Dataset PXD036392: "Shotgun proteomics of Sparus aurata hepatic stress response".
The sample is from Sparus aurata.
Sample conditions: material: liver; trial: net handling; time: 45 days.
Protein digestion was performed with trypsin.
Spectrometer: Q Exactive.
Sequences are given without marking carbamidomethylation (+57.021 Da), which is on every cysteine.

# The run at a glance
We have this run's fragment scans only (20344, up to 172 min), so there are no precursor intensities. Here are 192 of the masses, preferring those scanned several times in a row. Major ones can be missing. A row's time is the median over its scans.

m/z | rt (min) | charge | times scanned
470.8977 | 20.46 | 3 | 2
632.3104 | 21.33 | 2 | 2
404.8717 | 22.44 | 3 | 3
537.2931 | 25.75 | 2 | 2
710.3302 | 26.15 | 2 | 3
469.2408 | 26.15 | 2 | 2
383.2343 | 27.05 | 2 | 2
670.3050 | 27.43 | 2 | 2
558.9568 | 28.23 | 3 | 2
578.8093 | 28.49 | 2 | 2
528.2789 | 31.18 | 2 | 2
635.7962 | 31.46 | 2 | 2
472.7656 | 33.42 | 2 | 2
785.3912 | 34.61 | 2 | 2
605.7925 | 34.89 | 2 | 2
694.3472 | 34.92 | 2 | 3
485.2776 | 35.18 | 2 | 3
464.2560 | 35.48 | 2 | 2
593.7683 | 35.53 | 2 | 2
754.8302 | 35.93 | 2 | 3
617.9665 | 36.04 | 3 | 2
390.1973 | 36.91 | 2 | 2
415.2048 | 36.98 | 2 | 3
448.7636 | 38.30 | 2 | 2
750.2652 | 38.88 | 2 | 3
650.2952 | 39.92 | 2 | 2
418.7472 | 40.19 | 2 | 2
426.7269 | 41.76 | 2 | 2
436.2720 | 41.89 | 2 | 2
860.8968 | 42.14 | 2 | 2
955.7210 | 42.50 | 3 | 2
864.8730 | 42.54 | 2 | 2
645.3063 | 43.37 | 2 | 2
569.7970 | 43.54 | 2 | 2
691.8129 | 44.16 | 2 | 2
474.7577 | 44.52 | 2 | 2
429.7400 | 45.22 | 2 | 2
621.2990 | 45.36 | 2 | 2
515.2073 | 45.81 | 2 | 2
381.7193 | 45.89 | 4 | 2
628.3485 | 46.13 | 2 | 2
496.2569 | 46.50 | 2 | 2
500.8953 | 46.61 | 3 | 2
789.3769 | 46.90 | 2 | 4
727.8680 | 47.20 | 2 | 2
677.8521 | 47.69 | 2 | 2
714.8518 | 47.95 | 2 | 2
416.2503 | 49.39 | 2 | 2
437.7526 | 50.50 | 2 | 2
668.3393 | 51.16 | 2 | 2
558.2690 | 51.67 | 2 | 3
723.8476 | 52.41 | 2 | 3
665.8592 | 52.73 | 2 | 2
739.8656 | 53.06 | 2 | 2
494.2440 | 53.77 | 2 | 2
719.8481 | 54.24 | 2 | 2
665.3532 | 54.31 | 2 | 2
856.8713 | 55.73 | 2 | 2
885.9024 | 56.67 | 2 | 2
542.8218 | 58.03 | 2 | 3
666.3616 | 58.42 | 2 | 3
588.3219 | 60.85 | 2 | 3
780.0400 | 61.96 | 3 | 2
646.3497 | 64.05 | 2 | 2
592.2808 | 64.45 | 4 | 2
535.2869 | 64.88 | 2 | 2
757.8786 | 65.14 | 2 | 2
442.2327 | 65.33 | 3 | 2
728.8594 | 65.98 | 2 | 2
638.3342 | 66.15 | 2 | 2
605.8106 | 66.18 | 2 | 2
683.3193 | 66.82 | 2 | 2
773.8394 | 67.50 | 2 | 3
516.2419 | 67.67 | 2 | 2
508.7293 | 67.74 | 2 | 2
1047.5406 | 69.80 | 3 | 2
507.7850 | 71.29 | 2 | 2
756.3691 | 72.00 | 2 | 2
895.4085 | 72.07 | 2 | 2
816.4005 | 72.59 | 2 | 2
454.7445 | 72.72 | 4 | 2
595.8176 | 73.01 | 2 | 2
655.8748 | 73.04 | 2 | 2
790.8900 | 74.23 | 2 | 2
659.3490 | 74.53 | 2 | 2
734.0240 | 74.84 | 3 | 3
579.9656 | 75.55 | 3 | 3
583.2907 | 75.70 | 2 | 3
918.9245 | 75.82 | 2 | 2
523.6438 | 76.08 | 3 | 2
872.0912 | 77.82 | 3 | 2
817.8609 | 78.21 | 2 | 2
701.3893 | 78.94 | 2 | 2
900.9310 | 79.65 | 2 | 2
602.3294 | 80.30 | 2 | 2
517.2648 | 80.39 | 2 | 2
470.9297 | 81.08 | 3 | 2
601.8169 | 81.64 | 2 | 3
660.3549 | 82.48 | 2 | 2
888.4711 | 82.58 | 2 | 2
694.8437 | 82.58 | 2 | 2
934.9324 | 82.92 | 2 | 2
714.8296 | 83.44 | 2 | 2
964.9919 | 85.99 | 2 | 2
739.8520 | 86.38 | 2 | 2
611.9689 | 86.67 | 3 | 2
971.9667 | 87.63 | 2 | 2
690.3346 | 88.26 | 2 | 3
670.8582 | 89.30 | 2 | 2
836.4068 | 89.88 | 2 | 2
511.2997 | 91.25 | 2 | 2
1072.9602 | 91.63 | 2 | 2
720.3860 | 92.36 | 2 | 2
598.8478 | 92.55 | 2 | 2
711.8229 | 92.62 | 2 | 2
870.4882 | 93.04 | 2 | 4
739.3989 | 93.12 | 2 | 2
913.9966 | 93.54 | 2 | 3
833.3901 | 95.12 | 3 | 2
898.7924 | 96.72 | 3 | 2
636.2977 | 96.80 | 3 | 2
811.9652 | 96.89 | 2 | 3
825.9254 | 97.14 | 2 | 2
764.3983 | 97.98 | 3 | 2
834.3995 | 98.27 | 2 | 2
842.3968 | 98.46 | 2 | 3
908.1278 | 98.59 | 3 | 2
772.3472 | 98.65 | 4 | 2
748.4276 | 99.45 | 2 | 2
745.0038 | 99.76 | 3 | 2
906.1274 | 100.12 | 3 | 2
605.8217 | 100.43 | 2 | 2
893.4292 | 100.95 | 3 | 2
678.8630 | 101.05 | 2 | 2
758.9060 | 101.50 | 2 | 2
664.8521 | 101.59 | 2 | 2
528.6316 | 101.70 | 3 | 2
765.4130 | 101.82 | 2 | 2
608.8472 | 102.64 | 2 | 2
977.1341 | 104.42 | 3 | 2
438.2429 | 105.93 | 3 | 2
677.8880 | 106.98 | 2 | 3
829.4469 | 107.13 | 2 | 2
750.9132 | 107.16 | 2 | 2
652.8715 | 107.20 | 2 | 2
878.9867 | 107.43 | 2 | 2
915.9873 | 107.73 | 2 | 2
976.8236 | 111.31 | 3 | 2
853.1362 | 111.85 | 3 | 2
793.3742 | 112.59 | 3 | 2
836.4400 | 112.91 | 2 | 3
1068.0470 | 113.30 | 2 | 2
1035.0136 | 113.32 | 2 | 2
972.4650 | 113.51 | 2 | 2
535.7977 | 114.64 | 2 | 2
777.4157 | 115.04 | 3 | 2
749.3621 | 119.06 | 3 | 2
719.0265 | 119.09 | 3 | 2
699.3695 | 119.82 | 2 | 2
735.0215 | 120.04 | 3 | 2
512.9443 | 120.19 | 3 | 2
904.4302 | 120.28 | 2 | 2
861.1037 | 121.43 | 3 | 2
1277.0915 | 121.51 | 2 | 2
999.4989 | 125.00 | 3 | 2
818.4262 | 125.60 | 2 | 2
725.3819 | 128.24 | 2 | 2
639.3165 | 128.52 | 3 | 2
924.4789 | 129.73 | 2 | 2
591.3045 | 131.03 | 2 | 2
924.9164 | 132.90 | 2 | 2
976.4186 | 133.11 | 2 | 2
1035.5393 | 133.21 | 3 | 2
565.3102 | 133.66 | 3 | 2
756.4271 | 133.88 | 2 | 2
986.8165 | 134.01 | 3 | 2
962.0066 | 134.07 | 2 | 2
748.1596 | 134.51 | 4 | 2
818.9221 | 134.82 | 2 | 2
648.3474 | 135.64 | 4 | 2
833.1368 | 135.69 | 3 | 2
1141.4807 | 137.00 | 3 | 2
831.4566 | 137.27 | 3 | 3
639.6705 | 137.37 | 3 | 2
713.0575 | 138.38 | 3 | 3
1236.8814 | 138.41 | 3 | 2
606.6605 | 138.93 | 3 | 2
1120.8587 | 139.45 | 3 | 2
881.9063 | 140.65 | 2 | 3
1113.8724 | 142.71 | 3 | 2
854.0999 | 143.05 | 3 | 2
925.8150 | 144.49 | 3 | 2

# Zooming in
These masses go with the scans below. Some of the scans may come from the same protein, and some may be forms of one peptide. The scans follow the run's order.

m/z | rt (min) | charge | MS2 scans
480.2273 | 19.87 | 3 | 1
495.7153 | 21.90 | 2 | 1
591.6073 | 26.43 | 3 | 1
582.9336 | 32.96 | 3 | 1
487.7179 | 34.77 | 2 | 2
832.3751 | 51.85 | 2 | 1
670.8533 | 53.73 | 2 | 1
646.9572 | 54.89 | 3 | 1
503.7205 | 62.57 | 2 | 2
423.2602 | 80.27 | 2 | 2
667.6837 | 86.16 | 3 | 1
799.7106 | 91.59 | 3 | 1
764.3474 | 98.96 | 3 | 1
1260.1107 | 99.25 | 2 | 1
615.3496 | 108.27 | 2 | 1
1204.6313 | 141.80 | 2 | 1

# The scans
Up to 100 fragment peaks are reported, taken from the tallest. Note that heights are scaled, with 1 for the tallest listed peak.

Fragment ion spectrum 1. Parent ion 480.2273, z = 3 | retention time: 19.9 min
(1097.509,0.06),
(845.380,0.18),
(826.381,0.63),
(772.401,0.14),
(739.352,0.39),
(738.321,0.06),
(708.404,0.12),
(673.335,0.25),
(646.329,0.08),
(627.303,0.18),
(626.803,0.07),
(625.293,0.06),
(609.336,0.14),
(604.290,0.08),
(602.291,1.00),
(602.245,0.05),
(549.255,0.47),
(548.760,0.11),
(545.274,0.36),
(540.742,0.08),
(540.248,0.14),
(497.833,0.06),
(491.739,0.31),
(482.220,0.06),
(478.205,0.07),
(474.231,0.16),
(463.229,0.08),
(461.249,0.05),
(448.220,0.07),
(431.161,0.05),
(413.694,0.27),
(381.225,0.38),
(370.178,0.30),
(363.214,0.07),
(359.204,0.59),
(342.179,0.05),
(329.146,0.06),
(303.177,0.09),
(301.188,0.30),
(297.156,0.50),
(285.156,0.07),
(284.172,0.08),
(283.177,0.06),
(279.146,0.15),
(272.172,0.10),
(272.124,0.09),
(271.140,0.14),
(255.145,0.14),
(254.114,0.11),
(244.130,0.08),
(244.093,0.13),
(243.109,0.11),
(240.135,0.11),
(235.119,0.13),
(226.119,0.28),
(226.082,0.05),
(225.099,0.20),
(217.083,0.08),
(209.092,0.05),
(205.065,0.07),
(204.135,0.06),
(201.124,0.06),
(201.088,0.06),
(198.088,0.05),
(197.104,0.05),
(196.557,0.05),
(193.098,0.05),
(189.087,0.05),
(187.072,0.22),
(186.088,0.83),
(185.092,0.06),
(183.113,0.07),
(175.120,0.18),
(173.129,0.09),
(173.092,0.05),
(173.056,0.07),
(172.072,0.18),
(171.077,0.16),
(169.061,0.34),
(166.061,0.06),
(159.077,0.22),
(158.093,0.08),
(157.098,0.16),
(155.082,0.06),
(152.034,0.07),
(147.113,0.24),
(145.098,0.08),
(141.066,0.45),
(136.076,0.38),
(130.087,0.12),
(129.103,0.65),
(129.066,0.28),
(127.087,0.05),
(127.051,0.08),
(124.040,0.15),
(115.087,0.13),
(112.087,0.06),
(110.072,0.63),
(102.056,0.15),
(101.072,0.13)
Matched peaks:
m/z 175.120: y1+
m/z 272.172: y2+
m/z 359.204: y3+
m/z 474.231: y4+
m/z 545.274: y5+
m/z 602.291: y6+
m/z 739.352: y7+
m/z 370.178: y7++
m/z 826.381: y8+
m/z 413.694: y8++
m/z 463.229: y9++
m/z 491.739: y10++
m/z 1097.509: y11+
m/z 549.255: y11++
m/z 627.303: y13++
m/z 186.088: b2+
m/z 243.109: b3+
m/z 342.179: b4+
m/z 540.742: b12++
m/z 255.145: y2-NH3+
m/z 540.248: y11-H2O++
m/z 169.061: b2-NH3+
m/z 225.099: b3-H2O+
m/z 226.082: b3-NH3+
m/z 158.093: a2+
m/z 101.072: internal GA-CO
m/z 129.066: internal GA
m/z 129.103: internal GV-CO
m/z 157.098: internal GV
m/z 159.077: internal AD-CO
m/z 172.072: internal NG
m/z 173.056: internal N(+0.98)G
m/z 185.092: internal SP
m/z 187.072: internal AD
m/z 226.119: internal GVS-H2O
m/z 244.093: internal GAD
m/z 244.130: internal GVS
m/z 271.140: internal NGV
m/z 272.124: internal GVN(+0.98)
m/z 329.146: internal GVN(+0.98)G
m/z 110.072: imm(H)
m/z 112.087: imm(R-NH3)
Shortlist:
1. ANGVN(+0.98)GVSHGADSPR (98%)

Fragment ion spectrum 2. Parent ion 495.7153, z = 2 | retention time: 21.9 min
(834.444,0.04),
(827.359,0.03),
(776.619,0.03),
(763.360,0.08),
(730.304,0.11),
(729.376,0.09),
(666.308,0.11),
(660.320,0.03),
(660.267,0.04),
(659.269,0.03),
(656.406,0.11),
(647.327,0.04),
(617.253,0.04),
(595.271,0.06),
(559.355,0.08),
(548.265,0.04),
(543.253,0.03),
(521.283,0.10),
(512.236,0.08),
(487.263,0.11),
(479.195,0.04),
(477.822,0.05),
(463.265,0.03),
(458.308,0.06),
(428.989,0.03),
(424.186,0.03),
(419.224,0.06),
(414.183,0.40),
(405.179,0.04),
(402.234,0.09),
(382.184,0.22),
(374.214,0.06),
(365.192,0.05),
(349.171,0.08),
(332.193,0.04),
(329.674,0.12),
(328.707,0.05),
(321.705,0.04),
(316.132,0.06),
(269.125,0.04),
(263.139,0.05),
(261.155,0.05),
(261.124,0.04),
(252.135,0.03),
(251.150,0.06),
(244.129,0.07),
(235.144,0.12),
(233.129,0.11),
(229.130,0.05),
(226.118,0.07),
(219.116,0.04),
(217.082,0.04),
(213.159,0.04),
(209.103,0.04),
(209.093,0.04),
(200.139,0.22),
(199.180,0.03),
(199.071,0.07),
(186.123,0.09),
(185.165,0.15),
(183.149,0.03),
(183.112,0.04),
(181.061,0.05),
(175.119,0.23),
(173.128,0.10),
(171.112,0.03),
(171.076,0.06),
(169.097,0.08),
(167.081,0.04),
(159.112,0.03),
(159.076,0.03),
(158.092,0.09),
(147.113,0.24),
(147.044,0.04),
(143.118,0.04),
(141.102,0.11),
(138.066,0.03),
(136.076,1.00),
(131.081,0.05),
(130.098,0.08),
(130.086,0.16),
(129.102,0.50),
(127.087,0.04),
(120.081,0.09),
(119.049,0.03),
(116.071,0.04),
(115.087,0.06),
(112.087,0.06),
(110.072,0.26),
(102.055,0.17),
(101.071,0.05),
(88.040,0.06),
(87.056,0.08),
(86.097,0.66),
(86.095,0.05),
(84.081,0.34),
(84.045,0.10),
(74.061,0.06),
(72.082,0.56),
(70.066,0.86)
Matched peaks:
m/z 147.113: y1+
m/z 349.171: y3+
m/z 512.236: y4+
m/z 659.269: y5+
m/z 730.304: y6+
m/z 827.359: y7+
m/z 414.183: y7++
m/z 261.124: b2+
m/z 479.195: b4+
m/z 129.102: y1-H2O+
m/z 130.086: y1-NH3+
m/z 244.129: y2-H2O+
m/z 595.271: y5-CH4SO+
m/z 666.308: y6-CH4SO+
m/z 763.360: y7-CH4SO+
m/z 382.184: y7-CH4SO++
m/z 405.179: y7-H2O++
m/z 233.129: a2+
m/z 316.132: internal PAM(+15.99)
m/z 70.066: imm(P)
m/z 84.081: imm(K-NH3)
m/z 88.040: imm(D)
m/z 136.076: imm(Y)
Shortlist:
1. YPAM(+15.99)YSDK (99%)
Probably mixed in: QREEVGKPTAVIR, 3+, precursor 494.95. Ions: y1+ 175.119, y4+ 458.308, b4+ 543.253, y5+ 559.355, y6+ 656.406

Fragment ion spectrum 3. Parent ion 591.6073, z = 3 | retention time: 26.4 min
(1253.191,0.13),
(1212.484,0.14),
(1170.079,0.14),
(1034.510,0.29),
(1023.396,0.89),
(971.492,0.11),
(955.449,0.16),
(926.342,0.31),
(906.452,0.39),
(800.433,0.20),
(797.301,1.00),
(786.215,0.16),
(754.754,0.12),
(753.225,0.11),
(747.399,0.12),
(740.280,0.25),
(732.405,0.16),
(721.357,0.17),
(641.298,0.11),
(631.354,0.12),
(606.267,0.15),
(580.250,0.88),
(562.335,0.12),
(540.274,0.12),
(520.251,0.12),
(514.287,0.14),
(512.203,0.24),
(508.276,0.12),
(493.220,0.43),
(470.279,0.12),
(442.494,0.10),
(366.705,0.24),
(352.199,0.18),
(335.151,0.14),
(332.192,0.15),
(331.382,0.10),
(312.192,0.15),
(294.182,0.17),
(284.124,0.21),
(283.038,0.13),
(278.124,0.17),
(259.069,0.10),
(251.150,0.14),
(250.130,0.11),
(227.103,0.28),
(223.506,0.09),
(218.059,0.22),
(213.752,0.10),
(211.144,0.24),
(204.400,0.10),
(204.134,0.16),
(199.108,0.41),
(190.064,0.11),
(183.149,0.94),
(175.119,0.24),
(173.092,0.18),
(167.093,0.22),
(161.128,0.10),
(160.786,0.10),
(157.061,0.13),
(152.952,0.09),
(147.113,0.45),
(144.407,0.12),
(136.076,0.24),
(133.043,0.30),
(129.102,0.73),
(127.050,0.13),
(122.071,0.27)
Matched peaks:
m/z 175.119: y1+
m/z 335.151: y2+
m/z 493.220: y4+
m/z 580.250: y5+
m/z 740.280: y6+
m/z 797.301: y7+
m/z 926.342: y8+
m/z 1023.396: y9+
m/z 512.203: y9++
m/z 211.144: b2+
m/z 312.192: b3+
m/z 562.335: b5+
m/z 294.182: b3-H2O+
m/z 631.354: b6-H2O+
m/z 732.405: b7-H2O+
m/z 366.705: b7-H2O++
m/z 183.149: a2+
m/z 190.064: internal GC-CO
m/z 199.108: internal TP
m/z 218.059: internal GC
m/z 227.103: internal PE
m/z 251.150: internal IH
m/z 284.124: internal PEG
m/z 352.199: internal TIH
m/z 133.043: imm(C(cam))
Shortlist:
1. PITIHSTPEGCSSACR (99%)

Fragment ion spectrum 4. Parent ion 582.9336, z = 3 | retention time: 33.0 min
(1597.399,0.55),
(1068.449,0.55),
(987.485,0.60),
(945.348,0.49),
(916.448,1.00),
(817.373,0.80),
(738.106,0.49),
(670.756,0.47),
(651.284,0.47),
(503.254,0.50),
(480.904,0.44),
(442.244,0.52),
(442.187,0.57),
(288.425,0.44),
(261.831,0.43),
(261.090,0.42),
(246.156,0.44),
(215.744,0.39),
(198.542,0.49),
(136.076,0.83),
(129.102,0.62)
Matched peaks:
m/z 246.156: y2+
m/z 503.254: y4+
m/z 817.373: y7+
m/z 916.448: y8+
m/z 987.485: y9+
m/z 261.090: b2+
m/z 136.076: imm(Y)
Shortlist:
1. MEQYAHAVENAQEAR (90%)

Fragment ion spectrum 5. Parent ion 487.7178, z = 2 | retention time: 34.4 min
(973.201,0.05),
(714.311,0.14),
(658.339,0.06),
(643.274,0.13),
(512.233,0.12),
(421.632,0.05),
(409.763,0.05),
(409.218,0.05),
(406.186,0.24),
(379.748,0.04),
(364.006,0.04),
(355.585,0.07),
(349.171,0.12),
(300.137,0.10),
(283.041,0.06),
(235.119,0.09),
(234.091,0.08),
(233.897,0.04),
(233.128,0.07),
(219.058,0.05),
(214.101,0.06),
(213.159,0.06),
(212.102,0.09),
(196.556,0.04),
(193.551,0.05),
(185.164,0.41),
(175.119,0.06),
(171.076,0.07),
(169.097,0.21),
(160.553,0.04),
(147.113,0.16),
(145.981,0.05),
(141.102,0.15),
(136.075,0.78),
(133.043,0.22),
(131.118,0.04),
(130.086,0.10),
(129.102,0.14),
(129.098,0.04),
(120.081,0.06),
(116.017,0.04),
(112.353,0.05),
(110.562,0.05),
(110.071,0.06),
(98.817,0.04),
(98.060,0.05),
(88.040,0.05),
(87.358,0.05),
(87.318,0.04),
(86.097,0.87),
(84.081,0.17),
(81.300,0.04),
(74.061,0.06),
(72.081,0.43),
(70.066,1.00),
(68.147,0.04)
Compared with scan 2, the neutral mass is about 16.00 Da lighter. Shared peaks include that scan's y1+, y3+ and y4+. Moved by the same mass, divided by the ion's charge: scan 2's y5+ to 643.274, y6+ to 714.311, y7++ to 406.186.
Matched peaks:
m/z 147.113: y1+
m/z 349.171: y3+
m/z 512.233: y4+
m/z 643.274: y5+
m/z 714.311: y6+
m/z 406.186: y7++
m/z 129.102: y1-H2O+
m/z 130.086: y1-NH3+
m/z 233.128: a2+
m/z 300.137: internal PAM
m/z 70.066: imm(P)
m/z 84.081: imm(K-NH3)
m/z 88.040: imm(D)
m/z 136.075: imm(Y)
Shortlist:
1. YPAMYSDK (99%)

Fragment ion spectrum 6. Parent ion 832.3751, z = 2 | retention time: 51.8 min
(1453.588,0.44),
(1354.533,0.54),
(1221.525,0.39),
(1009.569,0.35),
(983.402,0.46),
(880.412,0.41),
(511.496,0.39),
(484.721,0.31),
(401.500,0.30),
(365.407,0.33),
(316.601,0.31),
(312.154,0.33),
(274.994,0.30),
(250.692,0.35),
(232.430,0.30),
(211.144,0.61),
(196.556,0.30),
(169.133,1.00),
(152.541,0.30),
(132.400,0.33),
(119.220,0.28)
Matched peaks:
m/z 880.412: y8+
m/z 1354.533: y12+
m/z 1453.588: y13+
m/z 211.144: b2+
m/z 1221.525: y11-H2O+
m/z 312.154: internal PVD
Shortlist:
1. IPVDDEDGQEFTNGK (60%)

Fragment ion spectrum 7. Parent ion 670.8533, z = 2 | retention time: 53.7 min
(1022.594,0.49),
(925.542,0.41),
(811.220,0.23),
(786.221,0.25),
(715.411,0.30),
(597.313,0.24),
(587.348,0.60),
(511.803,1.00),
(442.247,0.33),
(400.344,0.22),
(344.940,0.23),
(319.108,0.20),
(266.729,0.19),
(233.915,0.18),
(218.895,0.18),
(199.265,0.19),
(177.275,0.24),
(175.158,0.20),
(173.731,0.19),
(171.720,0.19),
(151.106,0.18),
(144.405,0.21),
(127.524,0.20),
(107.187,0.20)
Matched peaks:
m/z 587.348: y5+
m/z 715.411: y6+
m/z 925.542: y8+
m/z 1022.594: y9+
m/z 511.803: y9++
m/z 319.108: b3+
Shortlist:
1. CGTPPIQPLTTR (90%)

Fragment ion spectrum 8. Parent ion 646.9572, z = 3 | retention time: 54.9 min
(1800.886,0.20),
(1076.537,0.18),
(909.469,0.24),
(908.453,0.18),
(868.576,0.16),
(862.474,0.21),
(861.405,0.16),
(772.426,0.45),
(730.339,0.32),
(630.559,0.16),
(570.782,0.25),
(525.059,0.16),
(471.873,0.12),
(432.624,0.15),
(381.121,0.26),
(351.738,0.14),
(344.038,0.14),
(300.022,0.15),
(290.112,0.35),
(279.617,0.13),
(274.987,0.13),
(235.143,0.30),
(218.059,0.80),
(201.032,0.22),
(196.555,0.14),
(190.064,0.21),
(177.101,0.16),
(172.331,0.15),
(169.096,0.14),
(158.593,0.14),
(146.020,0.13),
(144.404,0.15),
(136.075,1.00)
Matched peaks:
m/z 772.426: y8+
m/z 570.782: y11++
m/z 730.339: y14++
m/z 861.405: y16++
m/z 218.059: b2+
m/z 381.121: b3+
m/z 190.064: a2+
m/z 136.075: imm(Y)
Shortlist:
1. GCYVGFDCAHAAGNAQLK (90%)

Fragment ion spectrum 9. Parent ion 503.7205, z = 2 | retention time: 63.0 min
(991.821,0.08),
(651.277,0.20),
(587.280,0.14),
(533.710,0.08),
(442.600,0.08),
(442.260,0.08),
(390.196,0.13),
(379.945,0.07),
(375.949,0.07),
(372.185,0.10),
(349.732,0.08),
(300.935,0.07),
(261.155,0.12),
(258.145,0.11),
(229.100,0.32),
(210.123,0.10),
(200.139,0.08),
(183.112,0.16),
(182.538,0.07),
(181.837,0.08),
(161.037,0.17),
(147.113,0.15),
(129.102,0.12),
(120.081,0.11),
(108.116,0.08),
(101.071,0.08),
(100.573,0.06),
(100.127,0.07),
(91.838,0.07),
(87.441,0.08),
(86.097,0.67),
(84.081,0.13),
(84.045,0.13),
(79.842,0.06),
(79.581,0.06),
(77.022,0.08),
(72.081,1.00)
Matched peaks: none
Shortlist: unassigned

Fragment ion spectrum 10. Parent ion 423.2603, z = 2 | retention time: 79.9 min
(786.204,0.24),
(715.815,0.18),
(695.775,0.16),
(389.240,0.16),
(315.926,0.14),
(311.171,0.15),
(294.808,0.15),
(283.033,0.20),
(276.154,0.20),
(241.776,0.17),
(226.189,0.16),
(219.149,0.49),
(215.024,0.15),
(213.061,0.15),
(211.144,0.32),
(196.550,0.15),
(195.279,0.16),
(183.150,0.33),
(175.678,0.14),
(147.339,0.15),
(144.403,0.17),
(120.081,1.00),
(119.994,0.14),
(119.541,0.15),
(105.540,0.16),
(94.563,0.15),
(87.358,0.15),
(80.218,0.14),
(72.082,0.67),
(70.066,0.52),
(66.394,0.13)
Matched peaks: none
Shortlist: not identified

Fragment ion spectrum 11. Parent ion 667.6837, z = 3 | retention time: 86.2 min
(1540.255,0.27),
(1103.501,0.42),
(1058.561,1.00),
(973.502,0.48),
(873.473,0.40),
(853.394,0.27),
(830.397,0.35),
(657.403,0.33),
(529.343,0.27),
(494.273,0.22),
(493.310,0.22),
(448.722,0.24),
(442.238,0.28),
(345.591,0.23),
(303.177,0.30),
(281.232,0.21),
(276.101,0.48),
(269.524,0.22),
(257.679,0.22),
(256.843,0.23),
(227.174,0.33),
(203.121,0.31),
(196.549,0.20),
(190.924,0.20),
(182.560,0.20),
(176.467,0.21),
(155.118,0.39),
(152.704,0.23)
Matched peaks:
m/z 303.177: y2+
m/z 529.343: y4+
m/z 657.403: y5+
m/z 873.473: y7+
m/z 1058.561: y10+
m/z 830.397: b9+
Shortlist:
1. TGLGTASNQIGGASEQLLQR (90%)

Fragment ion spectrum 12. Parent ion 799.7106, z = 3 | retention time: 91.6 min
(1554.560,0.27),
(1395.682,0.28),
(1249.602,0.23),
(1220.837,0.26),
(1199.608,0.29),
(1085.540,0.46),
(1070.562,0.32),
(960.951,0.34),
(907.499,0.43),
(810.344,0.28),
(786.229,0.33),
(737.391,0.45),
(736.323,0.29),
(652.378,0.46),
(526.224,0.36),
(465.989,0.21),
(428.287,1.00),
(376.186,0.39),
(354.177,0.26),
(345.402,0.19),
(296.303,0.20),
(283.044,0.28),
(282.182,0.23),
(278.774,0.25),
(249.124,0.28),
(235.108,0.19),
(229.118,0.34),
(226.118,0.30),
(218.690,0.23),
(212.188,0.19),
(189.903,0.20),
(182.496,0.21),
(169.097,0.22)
Matched peaks:
m/z 428.287: y4+
m/z 652.378: y6+
m/z 1085.540: y10+
m/z 1395.682: y12+
m/z 960.951: y17++
m/z 229.118: b2+
m/z 376.186: b3+
m/z 282.182: internal PAL
m/z 354.177: internal PQQ
m/z 526.224: internal PQQGD
Shortlist:
1. LDFTPQQGDFYSCSVSHPALK (90%)

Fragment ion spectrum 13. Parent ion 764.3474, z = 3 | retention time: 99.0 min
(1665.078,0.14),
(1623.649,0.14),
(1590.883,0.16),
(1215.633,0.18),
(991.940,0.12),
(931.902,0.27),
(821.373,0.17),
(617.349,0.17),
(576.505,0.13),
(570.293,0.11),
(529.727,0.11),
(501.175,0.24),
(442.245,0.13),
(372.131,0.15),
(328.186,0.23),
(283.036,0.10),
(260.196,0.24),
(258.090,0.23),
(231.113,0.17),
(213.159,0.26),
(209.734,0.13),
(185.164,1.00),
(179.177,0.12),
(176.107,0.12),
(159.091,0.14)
Matched peaks:
m/z 260.196: y2+
m/z 617.349: y5+
m/z 931.902: y15++
m/z 213.159: b2+
m/z 328.186: b3+
m/z 185.164: a2+
m/z 258.090: internal PC
m/z 372.131: internal PCN
m/z 501.175: internal PCNE
Shortlist:
1. IVDTPCNEMNTDHFLDEIK (90%)

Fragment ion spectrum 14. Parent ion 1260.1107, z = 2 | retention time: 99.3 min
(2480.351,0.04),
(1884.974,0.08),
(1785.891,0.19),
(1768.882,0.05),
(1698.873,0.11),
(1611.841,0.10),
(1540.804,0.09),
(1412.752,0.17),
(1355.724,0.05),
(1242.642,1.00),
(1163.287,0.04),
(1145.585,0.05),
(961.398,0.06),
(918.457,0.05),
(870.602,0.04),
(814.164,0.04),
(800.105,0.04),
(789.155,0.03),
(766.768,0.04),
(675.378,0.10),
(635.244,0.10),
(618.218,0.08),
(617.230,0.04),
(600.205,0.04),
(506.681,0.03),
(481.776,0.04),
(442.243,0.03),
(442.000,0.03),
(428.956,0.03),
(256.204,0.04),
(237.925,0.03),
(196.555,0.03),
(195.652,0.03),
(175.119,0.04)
Matched peaks:
m/z 175.119: y1+
m/z 675.378: y6+
m/z 918.457: y8+
m/z 1145.585: y11+
m/z 1242.642: y12+
m/z 1355.724: y13+
m/z 1412.752: y14+
m/z 1540.804: y15+
m/z 1611.841: y16+
m/z 1698.873: y17+
m/z 1785.891: y18+
m/z 1884.974: y19+
m/z 635.244: b6+
m/z 1768.882: y18-NH3+
m/z 617.230: b6-H2O+
m/z 618.218: b6-NH3+
m/z 961.398: b10-H2O+
Shortlist:
1. SSCSNVVSSAQGLPGAVQDQLTSAR (99%)

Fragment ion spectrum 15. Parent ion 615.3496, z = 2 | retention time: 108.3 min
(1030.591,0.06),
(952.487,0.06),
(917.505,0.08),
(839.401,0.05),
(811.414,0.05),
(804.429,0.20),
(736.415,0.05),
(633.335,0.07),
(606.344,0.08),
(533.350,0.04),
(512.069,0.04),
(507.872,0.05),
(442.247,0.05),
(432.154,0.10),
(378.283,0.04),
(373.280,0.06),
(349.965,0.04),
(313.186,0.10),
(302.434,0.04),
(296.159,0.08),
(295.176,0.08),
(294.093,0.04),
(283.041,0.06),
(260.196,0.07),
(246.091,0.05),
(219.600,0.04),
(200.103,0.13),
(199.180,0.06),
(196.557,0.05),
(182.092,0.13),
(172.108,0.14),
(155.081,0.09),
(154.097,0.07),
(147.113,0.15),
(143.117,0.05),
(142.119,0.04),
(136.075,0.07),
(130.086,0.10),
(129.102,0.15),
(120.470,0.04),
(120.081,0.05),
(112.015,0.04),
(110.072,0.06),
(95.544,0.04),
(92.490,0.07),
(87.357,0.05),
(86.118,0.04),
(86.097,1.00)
Matched peaks:
m/z 147.113: y1+
m/z 260.196: y2+
m/z 373.280: y3+
m/z 804.429: y7+
m/z 917.505: y8+
m/z 1030.591: y9+
m/z 200.103: b2+
m/z 313.186: b3+
m/z 129.102: y1-H2O+
m/z 130.086: y1-NH3+
m/z 182.092: b2-H2O+
m/z 295.176: b3-H2O+
m/z 296.159: b3-NH3+
m/z 839.401: b8-H2O+
m/z 952.487: b9-H2O+
m/z 172.108: a2+
m/z 606.344: precursor-H2O++
m/z 246.091: internal NM
m/z 432.154: internal NMGE
m/z 86.097: imm(L/I)
Shortlist:
1. QALINMGEILK (99%)

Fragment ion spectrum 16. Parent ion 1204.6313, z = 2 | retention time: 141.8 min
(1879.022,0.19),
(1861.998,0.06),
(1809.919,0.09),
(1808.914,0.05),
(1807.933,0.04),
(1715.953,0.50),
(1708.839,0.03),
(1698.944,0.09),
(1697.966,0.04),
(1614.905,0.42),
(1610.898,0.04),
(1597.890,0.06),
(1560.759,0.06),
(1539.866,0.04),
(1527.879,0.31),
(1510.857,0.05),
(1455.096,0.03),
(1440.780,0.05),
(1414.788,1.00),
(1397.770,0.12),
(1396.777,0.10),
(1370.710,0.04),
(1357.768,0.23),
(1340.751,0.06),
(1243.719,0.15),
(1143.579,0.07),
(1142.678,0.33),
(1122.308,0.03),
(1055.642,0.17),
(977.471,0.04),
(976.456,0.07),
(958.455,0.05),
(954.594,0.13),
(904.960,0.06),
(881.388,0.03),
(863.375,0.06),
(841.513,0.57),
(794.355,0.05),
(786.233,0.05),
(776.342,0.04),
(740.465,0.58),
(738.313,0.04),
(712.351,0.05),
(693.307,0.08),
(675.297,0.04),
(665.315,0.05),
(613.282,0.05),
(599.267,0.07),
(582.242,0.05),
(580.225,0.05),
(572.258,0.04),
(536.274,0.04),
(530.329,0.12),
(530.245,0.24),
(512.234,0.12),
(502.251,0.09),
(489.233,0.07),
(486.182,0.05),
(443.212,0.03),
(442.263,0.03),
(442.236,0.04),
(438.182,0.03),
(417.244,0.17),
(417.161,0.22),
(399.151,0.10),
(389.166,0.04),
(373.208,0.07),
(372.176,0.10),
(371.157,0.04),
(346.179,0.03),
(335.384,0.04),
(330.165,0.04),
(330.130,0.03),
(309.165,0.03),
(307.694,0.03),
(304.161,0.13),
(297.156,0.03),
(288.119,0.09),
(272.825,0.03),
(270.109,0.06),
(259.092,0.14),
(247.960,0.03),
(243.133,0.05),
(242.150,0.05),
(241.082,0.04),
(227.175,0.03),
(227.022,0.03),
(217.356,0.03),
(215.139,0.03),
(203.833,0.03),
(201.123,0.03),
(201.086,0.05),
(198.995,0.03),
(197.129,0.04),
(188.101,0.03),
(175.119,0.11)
Matched peaks:
m/z 175.119: y1+
m/z 304.161: y2+
m/z 417.244: y3+
m/z 530.329: y4+
m/z 740.465: y6+
m/z 841.513: y7+
m/z 954.594: y8+
m/z 1055.642: y9+
m/z 1142.678: y10+
m/z 1243.719: y11+
m/z 1357.768: y12+
m/z 1414.788: y13+
m/z 1527.879: y14+
m/z 1614.905: y15+
m/z 1715.953: y16+
m/z 1879.022: y17+
m/z 288.119: b3+
m/z 417.161: b4+
m/z 530.245: b5+
m/z 693.307: b6+
m/z 794.355: b7+
m/z 881.388: b8+
m/z 1340.751: y12-NH3+
m/z 1396.777: y13-H2O+
m/z 1397.770: y13-NH3+
m/z 1510.857: y14-NH3+
m/z 1597.890: y15-NH3+
m/z 1861.998: y17-NH3+
m/z 270.109: b3-H2O+
m/z 399.151: b4-H2O+
m/z 512.234: b5-H2O+
m/z 675.297: b6-H2O+
m/z 776.342: b7-H2O+
m/z 863.375: b8-H2O+
m/z 976.456: b9-H2O+
m/z 389.166: a4+
m/z 502.251: a5+
m/z 665.315: a6+
m/z 197.129: internal TI-H2O
m/z 201.086: internal AE
m/z 201.123: internal SL
m/z 215.139: internal TI
m/z 227.175: internal LL
m/z 241.082: internal EE-H2O
m/z 243.133: internal EL
m/z 259.092: internal EE
m/z 330.130: internal AEE
m/z 372.176: internal EEL
m/z 443.212: internal AEEL
Shortlist:
1. SAEELYTSLGNTSTITPLLLER (99%)

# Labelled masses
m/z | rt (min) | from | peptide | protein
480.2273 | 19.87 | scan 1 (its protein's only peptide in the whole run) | ANGVN(+0.98)GVSHGADSPR | TRAM1L1 (rests on one peptide)
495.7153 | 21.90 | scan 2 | YPAM(+15.99)YSDK | mgst3b
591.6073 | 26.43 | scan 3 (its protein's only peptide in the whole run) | PITIHSTPEGCSSACR | IGF2BP2 (rests on one peptide)
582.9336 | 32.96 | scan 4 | MEQYAHAVENAQEAR | lsp1a
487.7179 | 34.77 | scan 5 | YPAMYSDK | mgst3b
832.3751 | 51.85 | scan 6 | IPVDDEDGQEFTNGK (uncertain) | lsp1a, if the peptide is right
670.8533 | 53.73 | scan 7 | CGTPPIQPLTTR | ela3l
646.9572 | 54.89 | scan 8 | GCYVGFDCAHAAGNAQLK | KYNU
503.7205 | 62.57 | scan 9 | not assigned | -
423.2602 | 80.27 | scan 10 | not assigned | -
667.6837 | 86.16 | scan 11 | TGLGTASNQIGGASEQLLQR | plin3
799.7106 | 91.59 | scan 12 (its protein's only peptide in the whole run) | LDFTPQQGDFYSCSVSHPALK | Ig-like domain-containing protein (A0A671UJM4) (rests on one peptide)
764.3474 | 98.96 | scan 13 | IVDTPCNEMNTDHFLDEIK | NPEPL1
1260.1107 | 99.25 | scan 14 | SSCSNVVSSAQGLPGAVQDQLTSAR | plin3
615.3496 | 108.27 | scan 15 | QALINMGEILK | RIDA
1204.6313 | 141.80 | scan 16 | SAEELYTSLGNTSTITPLLLER | plin3

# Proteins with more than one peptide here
- Scans 11, 14 and 16: 3 peptides of Perilipin (plin3, A0A671XBN6). These scans cover residues 262-281, 326-350 and 352-373 of its 426 residues.